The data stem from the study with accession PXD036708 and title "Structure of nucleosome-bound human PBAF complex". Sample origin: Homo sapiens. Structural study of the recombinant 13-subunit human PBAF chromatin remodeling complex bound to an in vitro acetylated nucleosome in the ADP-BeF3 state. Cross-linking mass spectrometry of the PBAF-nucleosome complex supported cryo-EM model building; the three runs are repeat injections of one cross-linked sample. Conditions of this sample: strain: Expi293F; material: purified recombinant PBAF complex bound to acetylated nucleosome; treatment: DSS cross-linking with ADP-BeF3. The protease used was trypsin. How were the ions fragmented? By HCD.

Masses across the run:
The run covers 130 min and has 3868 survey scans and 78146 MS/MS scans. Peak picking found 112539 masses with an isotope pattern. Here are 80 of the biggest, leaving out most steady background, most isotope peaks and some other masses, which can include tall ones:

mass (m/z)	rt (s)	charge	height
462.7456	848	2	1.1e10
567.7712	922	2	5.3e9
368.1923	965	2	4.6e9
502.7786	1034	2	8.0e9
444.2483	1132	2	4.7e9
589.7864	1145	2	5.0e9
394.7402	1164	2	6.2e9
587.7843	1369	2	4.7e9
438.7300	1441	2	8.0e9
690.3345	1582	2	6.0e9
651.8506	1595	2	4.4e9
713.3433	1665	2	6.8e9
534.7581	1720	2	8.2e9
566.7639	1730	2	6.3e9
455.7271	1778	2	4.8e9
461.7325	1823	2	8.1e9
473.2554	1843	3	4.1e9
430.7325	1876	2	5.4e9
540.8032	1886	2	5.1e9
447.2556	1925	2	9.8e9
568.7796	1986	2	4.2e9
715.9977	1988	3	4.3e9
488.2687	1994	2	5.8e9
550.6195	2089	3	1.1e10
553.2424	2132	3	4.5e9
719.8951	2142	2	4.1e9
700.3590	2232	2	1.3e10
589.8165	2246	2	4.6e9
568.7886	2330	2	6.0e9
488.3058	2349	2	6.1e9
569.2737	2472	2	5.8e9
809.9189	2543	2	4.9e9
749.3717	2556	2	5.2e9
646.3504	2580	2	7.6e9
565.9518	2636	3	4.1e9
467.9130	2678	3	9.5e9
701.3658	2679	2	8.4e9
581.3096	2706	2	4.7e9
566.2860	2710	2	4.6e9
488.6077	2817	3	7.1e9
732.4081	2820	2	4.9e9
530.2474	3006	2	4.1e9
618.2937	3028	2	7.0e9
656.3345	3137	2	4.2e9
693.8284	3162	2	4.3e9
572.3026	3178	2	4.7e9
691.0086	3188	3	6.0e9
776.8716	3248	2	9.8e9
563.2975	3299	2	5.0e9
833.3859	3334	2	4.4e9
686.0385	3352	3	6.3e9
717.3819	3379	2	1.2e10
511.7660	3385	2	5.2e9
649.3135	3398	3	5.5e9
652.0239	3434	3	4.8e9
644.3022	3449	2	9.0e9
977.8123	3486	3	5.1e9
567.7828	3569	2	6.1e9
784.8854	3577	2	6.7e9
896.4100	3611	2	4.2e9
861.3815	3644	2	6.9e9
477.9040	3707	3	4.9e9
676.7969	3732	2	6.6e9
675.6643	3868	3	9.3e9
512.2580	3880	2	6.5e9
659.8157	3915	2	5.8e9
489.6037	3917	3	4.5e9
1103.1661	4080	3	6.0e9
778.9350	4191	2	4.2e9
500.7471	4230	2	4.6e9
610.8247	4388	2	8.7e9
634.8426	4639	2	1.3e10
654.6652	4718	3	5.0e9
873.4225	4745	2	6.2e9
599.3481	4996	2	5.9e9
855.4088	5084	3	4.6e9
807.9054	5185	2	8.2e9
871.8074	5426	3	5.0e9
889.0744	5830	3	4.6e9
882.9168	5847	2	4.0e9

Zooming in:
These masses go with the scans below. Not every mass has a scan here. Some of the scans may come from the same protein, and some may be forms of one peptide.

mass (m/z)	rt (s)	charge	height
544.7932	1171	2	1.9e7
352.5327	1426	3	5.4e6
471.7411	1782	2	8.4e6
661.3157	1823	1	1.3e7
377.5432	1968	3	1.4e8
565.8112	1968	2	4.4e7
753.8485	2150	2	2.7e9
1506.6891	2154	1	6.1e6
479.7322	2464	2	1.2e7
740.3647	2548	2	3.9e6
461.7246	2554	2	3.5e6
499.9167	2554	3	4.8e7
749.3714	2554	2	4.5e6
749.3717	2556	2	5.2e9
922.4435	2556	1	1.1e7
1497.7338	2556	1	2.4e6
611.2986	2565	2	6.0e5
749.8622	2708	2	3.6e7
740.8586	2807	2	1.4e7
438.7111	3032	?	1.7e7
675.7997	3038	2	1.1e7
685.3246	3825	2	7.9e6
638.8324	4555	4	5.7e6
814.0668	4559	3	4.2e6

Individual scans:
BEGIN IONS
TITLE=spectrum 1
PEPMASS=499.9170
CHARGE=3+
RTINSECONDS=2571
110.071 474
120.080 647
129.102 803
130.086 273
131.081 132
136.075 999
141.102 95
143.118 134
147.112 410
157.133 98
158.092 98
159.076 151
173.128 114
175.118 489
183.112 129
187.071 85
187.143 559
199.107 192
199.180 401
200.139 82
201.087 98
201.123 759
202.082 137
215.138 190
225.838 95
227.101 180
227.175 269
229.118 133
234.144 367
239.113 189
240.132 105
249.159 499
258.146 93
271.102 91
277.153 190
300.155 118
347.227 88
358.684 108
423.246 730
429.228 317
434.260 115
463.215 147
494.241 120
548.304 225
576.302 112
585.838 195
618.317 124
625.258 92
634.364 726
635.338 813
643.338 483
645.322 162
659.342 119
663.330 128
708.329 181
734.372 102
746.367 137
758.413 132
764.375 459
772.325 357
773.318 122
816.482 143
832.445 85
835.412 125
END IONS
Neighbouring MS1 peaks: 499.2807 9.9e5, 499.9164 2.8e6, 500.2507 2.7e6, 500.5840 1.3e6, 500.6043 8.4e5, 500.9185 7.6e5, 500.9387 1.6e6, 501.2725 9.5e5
Peak labels: 147.112 (y1 +K), 234.144 (y2 +S), 347.227 (y3 +I), 434.260 (y4 +S), 548.304 (y5 +N), 635.338 (y6 +S), 764.375 (y7 +E), 835.412 (y8 +A), 277.153 (b2 +YI), 463.215 (b4 +EG), 576.302 (b5 +L), 663.330 (b6 +S), 734.372 (b7 +A), 129.102 (y1-H2O), 130.086 (y1-NH3), 746.367 (y7-H2O), 645.322 (b6-H2O), 249.159 (a2), 494.241 (prec-NH3+++), 240.132 (int. GLS-H2O), 258.146 (int. GLS), 300.155 (int. IEG), 136.075 (Imm-Y)
Ranked matches:
1) YIEGLSAESNSISK: 0.99
Source protein: Protein polybromo-1 (PBRM1, Q86U86)

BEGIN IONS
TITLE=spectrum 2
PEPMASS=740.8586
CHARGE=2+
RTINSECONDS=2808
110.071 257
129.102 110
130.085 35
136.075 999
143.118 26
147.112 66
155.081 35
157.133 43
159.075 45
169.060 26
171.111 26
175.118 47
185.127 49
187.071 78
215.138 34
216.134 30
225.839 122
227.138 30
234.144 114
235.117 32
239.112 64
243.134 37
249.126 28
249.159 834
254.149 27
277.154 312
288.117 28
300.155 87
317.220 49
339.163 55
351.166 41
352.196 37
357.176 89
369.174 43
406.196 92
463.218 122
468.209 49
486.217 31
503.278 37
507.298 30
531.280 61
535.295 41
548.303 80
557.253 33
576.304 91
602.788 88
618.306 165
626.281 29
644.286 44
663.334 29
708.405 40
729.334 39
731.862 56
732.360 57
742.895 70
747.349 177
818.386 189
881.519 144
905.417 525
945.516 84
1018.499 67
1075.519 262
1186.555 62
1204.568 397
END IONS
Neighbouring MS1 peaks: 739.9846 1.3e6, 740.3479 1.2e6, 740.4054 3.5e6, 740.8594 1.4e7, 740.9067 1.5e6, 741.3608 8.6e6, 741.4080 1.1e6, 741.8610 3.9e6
Against scan 1, this peptide measures about 17.03 Da lighter. Recurring here: that scan's b2, b4, b5, b6, y1 and y2. Shifted by that mass: that scan's y5 to 531.280, y6 to 618.306, y7 to 747.349, y8 to 818.386.
Peak labels: 147.112 (y1 +K), 234.144 (y2 +S), 531.280 (y5 +N(-17.03)SI), 618.306 (y6 +S), 747.349 (y7 +E), 818.386 (y8 +A), 905.417 (y9 +S), 1018.499 (y10 +L), 1075.519 (y11 +G), 1204.568 (y12 +E), 602.788 (y12++), 277.154 (b2 +YI), 406.196 (b3 +E), 463.218 (b4 +G), 576.304 (b5 +L), 663.334 (b6 +S), 129.102 (y1-H2O), 130.085 (y1-NH3), 216.134 (y2-H2O), 729.334 (y7-H2O), 1186.555 (y12-H2O), 249.159 (a2), 548.303 (a5), 731.862 (prec-H2O++), 143.118 (int. GL-CO), 159.075 (int. SA), 169.060 (int. EG-H2O), 171.111 (int. GL), 187.071 (int. EG), 215.138 (int. IE-CO), 243.134 (int. IE), 288.117 (int. SAE), 300.155 (int. IEG), 136.075 (Imm-Y), 732.360 (prec-H2O++ 13C)
Ranked matches:
1) YIEGLSAESN(-17.03)SISK: 0.65
Source protein: Protein polybromo-1 (PBRM1, Q86U86), if the peptide is right

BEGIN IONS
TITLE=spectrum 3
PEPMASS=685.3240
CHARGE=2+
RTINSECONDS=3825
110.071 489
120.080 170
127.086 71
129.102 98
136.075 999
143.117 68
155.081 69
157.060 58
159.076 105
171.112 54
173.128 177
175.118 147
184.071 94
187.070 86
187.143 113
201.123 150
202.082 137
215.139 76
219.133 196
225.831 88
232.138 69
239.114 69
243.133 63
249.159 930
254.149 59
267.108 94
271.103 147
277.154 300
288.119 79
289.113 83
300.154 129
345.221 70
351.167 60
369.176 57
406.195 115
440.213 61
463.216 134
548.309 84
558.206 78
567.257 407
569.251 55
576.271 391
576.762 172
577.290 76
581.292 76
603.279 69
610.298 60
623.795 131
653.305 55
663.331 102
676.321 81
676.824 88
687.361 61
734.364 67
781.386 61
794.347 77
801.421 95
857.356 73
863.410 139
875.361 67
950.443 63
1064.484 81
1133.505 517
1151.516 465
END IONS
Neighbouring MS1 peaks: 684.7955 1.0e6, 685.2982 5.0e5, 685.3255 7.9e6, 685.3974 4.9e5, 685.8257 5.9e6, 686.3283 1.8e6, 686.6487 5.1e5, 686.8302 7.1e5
Compared with scan 1, the neutral mass is about 128.10 Da lighter. The peaks in common include that scan's b2, b4, b6 and b7. Moved by the same mass: scan 1's y3 to 219.133 (y2 here).
Peak labels: 219.133 (y2 +IS), 794.347 (y8), 277.154 (b2 +YI), 406.195 (b3 +E), 463.216 (b4 +G), 663.331 (b6 +LS), 734.364 (b7 +A), 863.410 (b8 +E), 950.443 (b9 +S), 1064.484 (b10 +N), 1151.516 (b11 +S), 201.123 (y2-H2O), 1133.505 (b11-H2O), 249.159 (a2), 676.321 (prec-H2O++), 143.117 (int. GL-CO), 159.076 (int. SA), 171.112 (int. GL), 184.071 (int. SN-H2O), 187.070 (int. EG), 202.082 (int. SN), 215.139 (int. IE-CO), 243.133 (int. IE), 271.103 (int. SNS-H2O), 288.119 (int. SAE), 289.113 (int. SNS), 300.154 (int. IEG), 136.075 (Imm-Y), 676.824 (prec-H2O++ 13C)
Ranked matches:
1) YIEGLSAESNSIS: 0.99
Source protein: Protein polybromo-1 (PBRM1, Q86U86)

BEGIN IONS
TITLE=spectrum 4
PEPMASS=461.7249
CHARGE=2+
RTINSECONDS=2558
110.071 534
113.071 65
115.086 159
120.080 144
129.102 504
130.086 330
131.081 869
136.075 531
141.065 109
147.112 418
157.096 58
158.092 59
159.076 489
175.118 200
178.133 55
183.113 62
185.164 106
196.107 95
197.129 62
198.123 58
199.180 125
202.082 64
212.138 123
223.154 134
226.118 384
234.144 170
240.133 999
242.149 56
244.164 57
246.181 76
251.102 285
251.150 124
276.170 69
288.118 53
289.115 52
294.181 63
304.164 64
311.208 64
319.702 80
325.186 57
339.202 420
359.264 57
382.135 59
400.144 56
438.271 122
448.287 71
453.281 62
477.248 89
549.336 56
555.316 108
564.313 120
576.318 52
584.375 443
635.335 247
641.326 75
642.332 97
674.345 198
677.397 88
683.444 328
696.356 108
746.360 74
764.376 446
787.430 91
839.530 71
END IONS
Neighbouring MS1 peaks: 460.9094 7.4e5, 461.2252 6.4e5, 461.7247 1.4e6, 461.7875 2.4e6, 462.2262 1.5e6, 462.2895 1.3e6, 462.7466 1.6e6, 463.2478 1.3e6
Relative to scan 1, the neutral mass is about 575.29 Da lighter. The two peak together, so the shorter may have broken off the longer in the ion source. Recurring here: scan 1's y1, y2, y6 and y7. Shifted by that mass: scan 1's b7 to 159.076 (b2 here).
Peak labels: 147.112 (y1 +K), 234.144 (y2 +S), 635.335 (y6), 764.376 (y7 +E), 159.076 (b2 +SA), 288.118 (b3 +E), 129.102 (y1-H2O), 130.086 (y1-NH3), 746.360 (y7-H2O), 141.065 (b2-H2O), 131.081 (a2), 289.115 (int. SNS)
Ranked matches:
1) SAESNSISK: 0.95
Source protein: Protein polybromo-1 (PBRM1, Q86U86)

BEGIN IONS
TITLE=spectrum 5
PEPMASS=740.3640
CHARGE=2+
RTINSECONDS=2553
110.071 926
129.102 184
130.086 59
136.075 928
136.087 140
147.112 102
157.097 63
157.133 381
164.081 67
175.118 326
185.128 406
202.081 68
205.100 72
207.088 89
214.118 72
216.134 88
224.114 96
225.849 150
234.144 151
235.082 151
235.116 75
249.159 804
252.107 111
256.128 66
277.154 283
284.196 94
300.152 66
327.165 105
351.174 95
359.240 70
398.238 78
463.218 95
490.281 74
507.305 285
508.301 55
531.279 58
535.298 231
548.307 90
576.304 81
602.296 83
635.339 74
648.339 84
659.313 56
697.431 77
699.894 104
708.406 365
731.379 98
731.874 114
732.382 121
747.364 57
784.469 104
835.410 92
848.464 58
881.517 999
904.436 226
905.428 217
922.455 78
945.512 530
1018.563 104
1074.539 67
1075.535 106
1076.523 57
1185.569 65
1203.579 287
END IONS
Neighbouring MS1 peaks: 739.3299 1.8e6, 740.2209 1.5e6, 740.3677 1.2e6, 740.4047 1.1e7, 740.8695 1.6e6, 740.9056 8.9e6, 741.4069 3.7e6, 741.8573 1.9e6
Relative to scan 1, the neutral mass is about 18.02 Da lighter. The peaks in common include that scan's b2, b4, b5, y1, y2, y5, y6 and y8.
Peak labels: 147.112 (y1 +K), 234.144 (y2 +S), 548.307 (y5 +NSI), 635.339 (y6 +S), 835.410 (y8 +AE), 904.436 (y9 +S(-18.01)), 1074.539 (y11 +GL), 1203.579 (y12 +E), 602.296 (y12++), 277.154 (b2 +YI), 463.218 (b4 +EG), 576.304 (b5 +L), 129.102 (y1-H2O), 130.086 (y1-NH3), 216.134 (y2-H2O), 531.279 (y5-NH3), 1185.569 (y12-H2O), 249.159 (a2), 136.075 (Imm-Y)
Ranked matches:
1) YIEGLS(-18.01)AESNSISK: 0.85
Source protein: Protein polybromo-1 (PBRM1, Q86U86)

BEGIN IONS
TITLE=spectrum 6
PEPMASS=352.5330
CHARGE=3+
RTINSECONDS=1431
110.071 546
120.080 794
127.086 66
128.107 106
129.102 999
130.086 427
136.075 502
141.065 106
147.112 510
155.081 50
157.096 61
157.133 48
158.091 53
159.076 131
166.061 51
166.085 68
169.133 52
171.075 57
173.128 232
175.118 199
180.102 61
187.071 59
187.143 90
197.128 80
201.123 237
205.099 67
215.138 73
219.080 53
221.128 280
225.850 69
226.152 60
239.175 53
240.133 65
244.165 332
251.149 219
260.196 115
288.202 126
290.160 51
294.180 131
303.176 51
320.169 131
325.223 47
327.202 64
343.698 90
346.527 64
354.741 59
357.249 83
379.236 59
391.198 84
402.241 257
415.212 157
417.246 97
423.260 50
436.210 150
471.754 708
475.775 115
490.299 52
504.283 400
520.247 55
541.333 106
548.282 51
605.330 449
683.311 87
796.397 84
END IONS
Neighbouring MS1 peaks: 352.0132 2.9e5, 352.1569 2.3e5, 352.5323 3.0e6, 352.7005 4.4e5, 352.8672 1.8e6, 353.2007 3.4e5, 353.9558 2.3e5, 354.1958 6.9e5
Peak labels: 147.112 (y1 +K), 260.196 (y2 +L), 423.260 (y3 +Y), 605.330 (y5 +E(-18.01)A), 415.212 (y7++ +HS), 471.754 (y8++ +L), 796.397 (b7), 129.102 (y1-H2O), 130.086 (y1-NH3), 346.527 (prec-H2O+++), 110.071 (Imm-H), 136.075 (Imm-Y)
Ranked matches:
1) LLHSE(-18.01)AYLK: 0.65
2) LLHS(-18.01)EAYLK: 0.20
Source protein: Protein polybromo-1 (PBRM1, Q86U86)

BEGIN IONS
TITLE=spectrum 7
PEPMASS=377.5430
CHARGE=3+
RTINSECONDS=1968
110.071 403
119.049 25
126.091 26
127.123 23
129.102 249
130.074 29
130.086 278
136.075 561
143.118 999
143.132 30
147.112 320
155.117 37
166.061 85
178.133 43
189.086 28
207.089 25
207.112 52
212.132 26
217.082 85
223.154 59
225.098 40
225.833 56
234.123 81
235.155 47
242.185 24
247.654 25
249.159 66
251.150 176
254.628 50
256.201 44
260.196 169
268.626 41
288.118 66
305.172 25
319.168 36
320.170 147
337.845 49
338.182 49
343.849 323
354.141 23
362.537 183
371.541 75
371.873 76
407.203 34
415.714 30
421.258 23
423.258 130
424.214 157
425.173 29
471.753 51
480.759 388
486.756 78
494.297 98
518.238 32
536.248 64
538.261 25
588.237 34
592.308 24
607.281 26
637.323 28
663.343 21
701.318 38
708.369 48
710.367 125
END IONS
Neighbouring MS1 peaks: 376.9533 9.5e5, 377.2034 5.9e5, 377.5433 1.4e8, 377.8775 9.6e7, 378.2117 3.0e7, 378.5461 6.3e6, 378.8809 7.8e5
Peak labels: 147.112 (y1 +K), 260.196 (y2 +L), 423.258 (y3 +Y), 212.132 (y3++), 494.297 (y4 +A), 247.654 (y4++), 710.367 (y6 +SE), 424.214 (y7++ +H), 480.759 (y8++ +L), 421.258 (b3 +(+57.02)-LLH), 637.323 (b5 +SE), 319.168 (b5++), 708.369 (b6 +A), 129.102 (y1-H2O), 130.086 (y1-NH3), 242.185 (y2-H2O), 415.714 (y7-NH3++), 471.753 (y8-H2O++), 143.118 (a1), 256.201 (a2), 371.541 (prec-H2O+++), 371.873 (prec-NH3+++), 189.086 (int. SE-CO), 207.089 (int. HS-H2O), 217.082 (int. SE), 223.154 (int. LH-CO), 225.098 (int. HS), 251.150 (int. LH), 288.118 (int. SEA), 320.170 (int. LHS-H2O), 338.182 (int. LHS), 354.141 (int. HSE), 110.071 (Imm-H), 136.075 (Imm-Y)
Ranked matches:
1) (+57.02)-LLHSEAYLK: 0.85
Source protein: Protein polybromo-1 (PBRM1, Q86U86)

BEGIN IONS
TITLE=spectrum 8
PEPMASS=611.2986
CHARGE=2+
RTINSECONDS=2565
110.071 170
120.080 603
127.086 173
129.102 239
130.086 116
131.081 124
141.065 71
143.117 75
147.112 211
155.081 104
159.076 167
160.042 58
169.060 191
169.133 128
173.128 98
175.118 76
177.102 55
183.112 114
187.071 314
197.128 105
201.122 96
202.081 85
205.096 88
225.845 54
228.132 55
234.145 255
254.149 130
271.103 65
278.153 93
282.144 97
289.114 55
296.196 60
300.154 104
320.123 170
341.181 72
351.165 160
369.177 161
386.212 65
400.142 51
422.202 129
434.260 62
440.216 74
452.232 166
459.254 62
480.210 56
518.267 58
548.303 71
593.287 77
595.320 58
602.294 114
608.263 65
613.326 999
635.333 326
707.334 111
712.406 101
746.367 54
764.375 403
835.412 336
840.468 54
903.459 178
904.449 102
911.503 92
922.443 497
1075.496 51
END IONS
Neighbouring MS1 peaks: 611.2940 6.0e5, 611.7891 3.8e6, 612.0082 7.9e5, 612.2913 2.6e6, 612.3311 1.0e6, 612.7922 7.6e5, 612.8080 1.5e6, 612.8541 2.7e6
Relative to scan 1, this peptide measures about 276.15 Da lighter. The peaks in common include that scan's y1, y2, y4, y5, y6, y7 and y8. Moved by the same mass: that scan's b4 to 187.071 (b2 here), b5 to 300.154 (b3 here).
Peak labels: 147.112 (y1 +K), 234.145 (y2 +S), 434.260 (y4 +SI), 548.303 (y5 +N), 635.333 (y6 +S), 764.375 (y7 +E), 835.412 (y8 +A), 922.443 (y9 +S), 518.267 (y10++ +L), 187.071 (b2 +EG), 300.154 (b3 +L), 1075.496 (b11), 129.102 (y1-H2O), 130.086 (y1-NH3), 746.367 (y7-H2O), 169.060 (b2-H2O), 282.144 (b3-H2O), 369.177 (b4-H2O), 440.216 (b5-H2O), 159.076 (a2), 602.294 (prec-H2O++), 173.128 (int. LS-CO), 183.112 (int. LS-H2O), 201.122 (int. LS), 202.081 (int. SN), 271.103 (int. SNS-H2O), 289.114 (int. SNS)
Ranked matches:
1) EGLSAESNSISK: 0.99
Source protein: Protein polybromo-1 (PBRM1, Q86U86)

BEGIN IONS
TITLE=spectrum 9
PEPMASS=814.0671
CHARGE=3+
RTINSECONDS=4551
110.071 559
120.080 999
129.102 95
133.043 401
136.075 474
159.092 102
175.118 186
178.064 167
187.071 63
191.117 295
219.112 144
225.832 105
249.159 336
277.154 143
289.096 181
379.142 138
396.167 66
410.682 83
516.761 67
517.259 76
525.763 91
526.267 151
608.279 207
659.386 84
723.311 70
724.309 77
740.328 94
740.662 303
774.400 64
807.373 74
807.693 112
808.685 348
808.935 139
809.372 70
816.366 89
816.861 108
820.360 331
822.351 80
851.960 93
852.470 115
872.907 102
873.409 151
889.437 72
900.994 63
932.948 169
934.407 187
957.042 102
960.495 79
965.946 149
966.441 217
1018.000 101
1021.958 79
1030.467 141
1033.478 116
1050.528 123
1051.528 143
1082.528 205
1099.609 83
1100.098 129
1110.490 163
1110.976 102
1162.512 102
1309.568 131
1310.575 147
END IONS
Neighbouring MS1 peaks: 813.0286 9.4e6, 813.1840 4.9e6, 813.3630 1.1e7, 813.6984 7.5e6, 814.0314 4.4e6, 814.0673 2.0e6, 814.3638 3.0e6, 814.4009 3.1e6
Peak labels: 175.118 (y1 +R), 659.386 (y6), 774.400 (y7 +D), 960.495 (y8 +W), 889.437 (y16++), 932.948 (y17++ +S), 1018.000 (y19++ +GL), 1082.528 (y20++ +E), 277.154 (b2 +YI), 249.159 (a2), 136.075 (Imm-Y), 159.092 (Imm-W)
Ranked matches:
1) YIEGLSAESN(+0.98)SISKWDQTLAAR: 0.80
Source protein: Protein polybromo-1 (PBRM1, Q86U86), if the peptide is right

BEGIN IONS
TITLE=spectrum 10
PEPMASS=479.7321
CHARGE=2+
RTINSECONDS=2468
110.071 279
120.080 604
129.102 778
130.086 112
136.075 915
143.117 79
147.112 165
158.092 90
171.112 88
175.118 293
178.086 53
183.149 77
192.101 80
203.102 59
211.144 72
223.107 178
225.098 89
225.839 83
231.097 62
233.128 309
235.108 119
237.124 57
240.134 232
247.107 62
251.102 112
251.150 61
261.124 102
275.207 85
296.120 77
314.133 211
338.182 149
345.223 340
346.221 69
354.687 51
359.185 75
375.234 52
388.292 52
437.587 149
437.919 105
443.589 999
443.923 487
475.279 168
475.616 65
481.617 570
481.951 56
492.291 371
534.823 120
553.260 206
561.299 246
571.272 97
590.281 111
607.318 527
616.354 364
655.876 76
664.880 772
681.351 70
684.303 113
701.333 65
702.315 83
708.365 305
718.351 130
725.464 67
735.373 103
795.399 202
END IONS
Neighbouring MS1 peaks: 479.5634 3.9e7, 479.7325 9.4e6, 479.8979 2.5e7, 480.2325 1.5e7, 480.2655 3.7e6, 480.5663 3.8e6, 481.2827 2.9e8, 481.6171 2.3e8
Peak labels: 175.118 (y1 +R), 375.234 (y3 +LS), 561.299 (y5 +GE), 708.365 (y6 +F), 354.687 (y6++), 795.399 (y7 +S), 251.102 (b2 +YS), 158.092 (y1-NH3), 223.107 (a2), 120.080 (Imm-F), 136.075 (Imm-Y)
Ranked matches:
1) YSFGELSR: 0.80
Source protein: Protein polybromo-1 (PBRM1, Q86U86), if the peptide is right

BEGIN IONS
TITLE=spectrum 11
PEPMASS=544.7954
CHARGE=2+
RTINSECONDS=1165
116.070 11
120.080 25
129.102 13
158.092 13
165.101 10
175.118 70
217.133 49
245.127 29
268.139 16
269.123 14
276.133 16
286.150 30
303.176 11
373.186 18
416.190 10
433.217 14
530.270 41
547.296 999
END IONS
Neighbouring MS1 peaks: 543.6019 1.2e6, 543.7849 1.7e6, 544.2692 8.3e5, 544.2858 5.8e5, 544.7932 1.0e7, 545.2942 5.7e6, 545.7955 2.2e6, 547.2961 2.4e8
Peak labels: 175.118 (y1 +R), 158.092 (y1-NH3)
Ranked matches:
1) KWDQTLAAR: 0.35
2) ERLEEKQR picked at isotope +1: 0.15
Source protein: Protein polybromo-1 (PBRM1, Q86U86), if the peptide is right

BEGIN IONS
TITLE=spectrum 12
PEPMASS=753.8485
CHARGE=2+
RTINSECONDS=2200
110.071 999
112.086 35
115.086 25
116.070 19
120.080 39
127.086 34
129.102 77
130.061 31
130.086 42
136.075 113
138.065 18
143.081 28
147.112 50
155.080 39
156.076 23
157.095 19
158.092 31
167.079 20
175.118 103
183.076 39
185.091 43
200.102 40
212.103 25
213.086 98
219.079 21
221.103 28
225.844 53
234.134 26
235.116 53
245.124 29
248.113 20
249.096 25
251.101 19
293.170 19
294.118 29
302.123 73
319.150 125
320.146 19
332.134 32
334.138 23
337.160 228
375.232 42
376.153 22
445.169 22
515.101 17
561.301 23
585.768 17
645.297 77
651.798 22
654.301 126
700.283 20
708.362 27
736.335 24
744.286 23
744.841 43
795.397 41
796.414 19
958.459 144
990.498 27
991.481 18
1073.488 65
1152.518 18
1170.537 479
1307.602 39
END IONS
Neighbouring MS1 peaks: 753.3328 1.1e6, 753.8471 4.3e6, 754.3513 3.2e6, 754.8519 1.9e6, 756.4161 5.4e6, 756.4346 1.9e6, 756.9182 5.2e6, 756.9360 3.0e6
Peak labels: 175.118 (y1 +R), 375.232 (y3 +LS), 561.301 (y5 +GE), 708.362 (y6 +F), 795.397 (y7 +S), 958.459 (y8 +Y), 1073.488 (y9 +D), 1170.537 (y10 +P), 585.768 (y10++), 1307.602 (y11 +H), 654.301 (y11++), 200.102 (b2 +AQ), 337.160 (b3 +H), 158.092 (y1-NH3), 245.124 (y2-NH3), 1152.518 (y10-H2O), 645.297 (y11-H2O++), 183.076 (b2-NH3), 319.150 (b3-H2O), 744.841 (prec-H2O++), 185.091 (int. PD-CO), 213.086 (int. PD), 235.116 (int. HP), 251.101 (int. YS), 334.138 (int. FGE), 110.071 (Imm-H), 112.086 (Imm-R-NH3), 120.080 (Imm-F), 136.075 (Imm-Y)
Ranked matches:
1) AQHPDYSFGELSR: 0.99
Source protein: Protein polybromo-1 (PBRM1, Q86U86)

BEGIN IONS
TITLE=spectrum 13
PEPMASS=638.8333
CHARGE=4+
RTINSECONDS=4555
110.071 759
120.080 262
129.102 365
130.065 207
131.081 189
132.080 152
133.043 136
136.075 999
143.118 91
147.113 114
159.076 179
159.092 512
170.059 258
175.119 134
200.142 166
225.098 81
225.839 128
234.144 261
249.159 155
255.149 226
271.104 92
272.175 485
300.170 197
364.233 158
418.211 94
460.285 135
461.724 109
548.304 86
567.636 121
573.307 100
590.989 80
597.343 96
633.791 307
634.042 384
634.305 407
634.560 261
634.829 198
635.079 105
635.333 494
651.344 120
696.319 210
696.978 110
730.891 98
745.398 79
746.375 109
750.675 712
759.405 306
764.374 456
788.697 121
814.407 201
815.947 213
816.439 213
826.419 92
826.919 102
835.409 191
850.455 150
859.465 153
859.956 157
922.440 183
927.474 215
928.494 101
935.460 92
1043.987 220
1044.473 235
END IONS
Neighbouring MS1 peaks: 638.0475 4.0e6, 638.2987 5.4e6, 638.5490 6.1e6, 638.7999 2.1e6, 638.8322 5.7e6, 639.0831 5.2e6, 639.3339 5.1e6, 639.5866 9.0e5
Relative to scan 1, the neutral mass is about 1054.57 Da heavier. Shared peaks include scan 1's y1, y2, y5, y6, y7 and y8.
Peak labels: 147.113 (y1 +K), 234.144 (y2 +S), 548.304 (y5 +NSI), 635.333 (y6 +S), 764.374 (y7 +E), 835.409 (y8 +A), 418.211 (y8++), 922.440 (y9 +S), 461.724 (y9++), 364.233 (b3 +LLH), 651.344 (b6 +SEA), 814.407 (b7 +Y), 730.891 (b12++), 759.405 (b13++ +G), 815.947 (b14++ +L), 859.465 (b15++ +S), 573.307 (b15+++), 129.102 (y1-H2O), 746.375 (y7-H2O), 850.455 (b15-H2O++), 110.071 (Imm-H), 136.075 (Imm-Y)
Ranked matches:
1) LLHSEAYLKYIEGLSAESNSISK: 0.99
Source protein: Protein polybromo-1 (PBRM1, Q86U86)

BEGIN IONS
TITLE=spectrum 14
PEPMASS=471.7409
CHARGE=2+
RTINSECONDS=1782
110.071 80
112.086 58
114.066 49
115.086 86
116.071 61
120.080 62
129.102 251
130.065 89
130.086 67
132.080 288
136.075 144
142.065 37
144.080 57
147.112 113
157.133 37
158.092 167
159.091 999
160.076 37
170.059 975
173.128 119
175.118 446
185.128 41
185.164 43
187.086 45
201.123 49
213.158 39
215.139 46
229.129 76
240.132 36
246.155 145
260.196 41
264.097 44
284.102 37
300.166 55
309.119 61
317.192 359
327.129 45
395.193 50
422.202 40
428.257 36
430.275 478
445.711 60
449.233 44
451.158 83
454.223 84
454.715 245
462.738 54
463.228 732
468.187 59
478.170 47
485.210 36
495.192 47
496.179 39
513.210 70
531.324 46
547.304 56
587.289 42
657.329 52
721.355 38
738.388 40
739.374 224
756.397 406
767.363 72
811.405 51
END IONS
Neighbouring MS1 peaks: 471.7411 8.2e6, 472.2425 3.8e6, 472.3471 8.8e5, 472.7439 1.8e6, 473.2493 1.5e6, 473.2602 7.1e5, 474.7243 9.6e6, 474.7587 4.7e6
Peak labels: 175.118 (y1 +R), 246.155 (y2 +A), 317.192 (y3 +A), 430.275 (y4 +L), 531.324 (y5 +T), 756.397 (y7 +D(-18.01)Q), 284.102 (b2 +WD(-18.01)), 513.210 (b4 +QT), 158.092 (y1-NH3), 229.129 (y2-NH3), 300.166 (y3-NH3), 738.388 (y7-H2O), 739.374 (y7-NH3), 495.192 (b4-H2O), 496.179 (b4-NH3), 485.210 (a4), 462.738 (prec-H2O++), 463.228 (prec-NH3++), 157.133 (int. LA-CO), 185.128 (int. LA), 215.139 (int. TL), 309.119 (int. D(-18.01)QT-H2O), 327.129 (int. D(-18.01)QT), 112.086 (Imm-R-NH3), 159.091 (Imm-W)
Ranked matches:
1) WD(-18.01)QTLAAR: 0.90
Source protein: Protein polybromo-1 (PBRM1, Q86U86)

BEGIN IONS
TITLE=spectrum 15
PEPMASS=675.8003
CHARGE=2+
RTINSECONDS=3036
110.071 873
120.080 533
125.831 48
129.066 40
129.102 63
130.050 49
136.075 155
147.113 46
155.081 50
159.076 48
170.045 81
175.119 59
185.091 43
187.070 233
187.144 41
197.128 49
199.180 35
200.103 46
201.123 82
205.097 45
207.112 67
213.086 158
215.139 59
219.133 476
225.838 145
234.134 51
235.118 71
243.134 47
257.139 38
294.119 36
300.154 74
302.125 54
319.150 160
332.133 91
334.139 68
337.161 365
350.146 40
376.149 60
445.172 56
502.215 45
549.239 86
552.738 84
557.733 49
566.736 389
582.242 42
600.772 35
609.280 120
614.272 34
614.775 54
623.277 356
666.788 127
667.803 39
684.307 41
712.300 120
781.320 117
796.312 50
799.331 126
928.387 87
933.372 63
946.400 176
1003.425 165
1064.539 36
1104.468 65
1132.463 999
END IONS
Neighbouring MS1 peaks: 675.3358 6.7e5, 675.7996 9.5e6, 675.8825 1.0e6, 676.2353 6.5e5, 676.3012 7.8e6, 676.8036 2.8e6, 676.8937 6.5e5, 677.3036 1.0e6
Compared with scan 12, the neutral mass is about 156.10 Da lighter. Shared peaks include scan 12's b2 and b3. Shifted by that mass: scan 12's y3 to 219.133 (y2 here).
Peak labels: 219.133 (y2 +LS), 200.103 (b2 +AQ), 337.161 (b3 +H), 549.239 (b5 +PD), 712.300 (b6 +Y), 799.331 (b7 +S), 946.400 (b8 +F), 1003.425 (b9 +G), 502.215 (b9++), 1132.463 (b10 +E), 566.736 (b10++), 623.277 (b11++ +L), 201.123 (y2-H2O), 319.150 (b3-H2O), 781.320 (b7-H2O), 928.387 (b8-H2O), 557.733 (b10-H2O++), 614.272 (b11-H2O++), 684.307 (a6), 1104.468 (a10), 666.788 (prec-H2O++), 159.076 (int. GE-CO), 185.091 (int. PD-CO), 187.070 (int. GE), 205.097 (int. FG), 213.086 (int. PD), 215.139 (int. EL-CO), 235.118 (int. HP), 243.134 (int. EL), 300.154 (int. GEL), 334.139 (int. FGE), 350.146 (int. HPD), 376.149 (int. PDY), 110.071 (Imm-H), 120.080 (Imm-F), 136.075 (Imm-Y)
Ranked matches:
1) AQHPDYSFGELS: 0.99
Source protein: Protein polybromo-1 (PBRM1, Q86U86)

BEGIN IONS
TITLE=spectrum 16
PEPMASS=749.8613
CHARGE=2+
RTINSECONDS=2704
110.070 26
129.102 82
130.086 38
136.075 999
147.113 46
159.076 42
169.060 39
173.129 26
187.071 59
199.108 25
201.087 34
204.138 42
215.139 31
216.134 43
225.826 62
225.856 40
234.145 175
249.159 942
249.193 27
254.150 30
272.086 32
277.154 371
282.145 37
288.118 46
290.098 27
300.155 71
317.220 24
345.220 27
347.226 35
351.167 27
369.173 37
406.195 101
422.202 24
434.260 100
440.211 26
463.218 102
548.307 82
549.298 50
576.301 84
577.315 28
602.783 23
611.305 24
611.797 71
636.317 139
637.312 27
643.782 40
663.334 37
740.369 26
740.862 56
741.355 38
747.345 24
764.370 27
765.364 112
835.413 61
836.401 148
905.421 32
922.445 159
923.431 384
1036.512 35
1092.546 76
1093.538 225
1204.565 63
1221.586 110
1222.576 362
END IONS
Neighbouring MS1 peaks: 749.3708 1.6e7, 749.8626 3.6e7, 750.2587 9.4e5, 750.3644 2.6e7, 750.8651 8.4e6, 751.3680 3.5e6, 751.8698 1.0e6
Relative to scan 1, this peptide measures about 0.98 Da heavier. Recurring here: that scan's b2, b4, b5, b6, y1, y2, y3 and y4. Moved by the same mass: scan 1's y6 to 636.317, y7 to 765.364, y8 to 836.401.
Peak labels: 147.113 (y1 +K), 234.145 (y2 +S), 347.226 (y3 +I), 434.260 (y4 +S), 636.317 (y6 +SN(+0.98)), 765.364 (y7 +E), 836.401 (y8 +A), 923.431 (y9 +S), 1036.512 (y10 +L), 1093.538 (y11 +G), 1222.576 (y12 +E), 611.797 (y12++), 277.154 (b2 +YI), 406.195 (b3 +E), 463.218 (b4 +G), 576.301 (b5 +L), 663.334 (b6 +S), 129.102 (y1-H2O), 130.086 (y1-NH3), 216.134 (y2-H2O), 747.345 (y7-H2O), 905.421 (y9-H2O), 1204.565 (y12-H2O), 602.783 (y12-H2O++), 249.159 (a2), 548.307 (a5), 740.862 (prec-H2O++), 741.355 (prec-NH3++), 159.076 (int. SA), 169.060 (int. EG-H2O), 187.071 (int. EG), 201.087 (int. AE), 272.086 (int. SN(+0.98)S-H2O), 282.145 (int. IEG-H2O), 288.118 (int. SAE), 290.098 (int. SN(+0.98)S), 300.155 (int. IEG), 136.075 (Imm-Y)
Ranked matches:
1) YIEGLSAESN(+0.98)SISK: 0.85
Source protein: Protein polybromo-1 (PBRM1, Q86U86)

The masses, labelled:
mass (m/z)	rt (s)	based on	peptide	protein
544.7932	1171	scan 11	KWDQTLAAR (only a guess)	PBRM1, if the peptide is right
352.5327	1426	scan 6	LLHSE(-18.01)AYLK (site uncertain)	PBRM1
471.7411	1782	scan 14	WD(-18.01)QTLAAR	PBRM1
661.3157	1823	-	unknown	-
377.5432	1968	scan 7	(+57.02)-LLHSEAYLK	PBRM1
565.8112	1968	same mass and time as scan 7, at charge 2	(+57.02)-LLHSEAYLK	PBRM1
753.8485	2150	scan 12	AQHPDYSFGELSR	PBRM1
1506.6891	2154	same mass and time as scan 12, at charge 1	AQHPDYSFGELSR	PBRM1
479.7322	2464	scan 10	YSFGELSR (uncertain)	PBRM1, if the peptide is right
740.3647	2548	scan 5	YIEGLS(-18.01)AESNSISK	PBRM1
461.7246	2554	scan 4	SAESNSISK	PBRM1
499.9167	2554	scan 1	YIEGLSAESNSISK	PBRM1
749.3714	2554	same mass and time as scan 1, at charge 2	YIEGLSAESNSISK	PBRM1
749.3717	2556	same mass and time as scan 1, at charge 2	YIEGLSAESNSISK	PBRM1
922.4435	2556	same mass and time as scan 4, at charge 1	SAESNSISK	PBRM1
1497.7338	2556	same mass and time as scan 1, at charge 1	YIEGLSAESNSISK	PBRM1
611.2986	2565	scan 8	EGLSAESNSISK	PBRM1
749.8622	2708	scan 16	YIEGLSAESN(+0.98)SISK	PBRM1
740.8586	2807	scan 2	YIEGLSAESN(-17.03)SISK (uncertain)	PBRM1, if the peptide is right
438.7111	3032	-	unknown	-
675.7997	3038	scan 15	AQHPDYSFGELS	PBRM1
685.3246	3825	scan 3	YIEGLSAESNSIS	PBRM1
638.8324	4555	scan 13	LLHSEAYLKYIEGLSAESNSISK	PBRM1
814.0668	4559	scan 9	YIEGLSAESN(+0.98)SISKWDQTLAAR (uncertain)	PBRM1, if the peptide is right

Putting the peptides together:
- Scans 1, 3, 4, 5, 6, 7, 8, 12, 13, 14, 15 and 16: 9 peptides of Protein polybromo-1 (PBRM1, Q86U86). These scans cover residues 1399-1411 and 1604-1634 of its 1689 residues. Scans 2, 9, 10 and 11 may belong here too.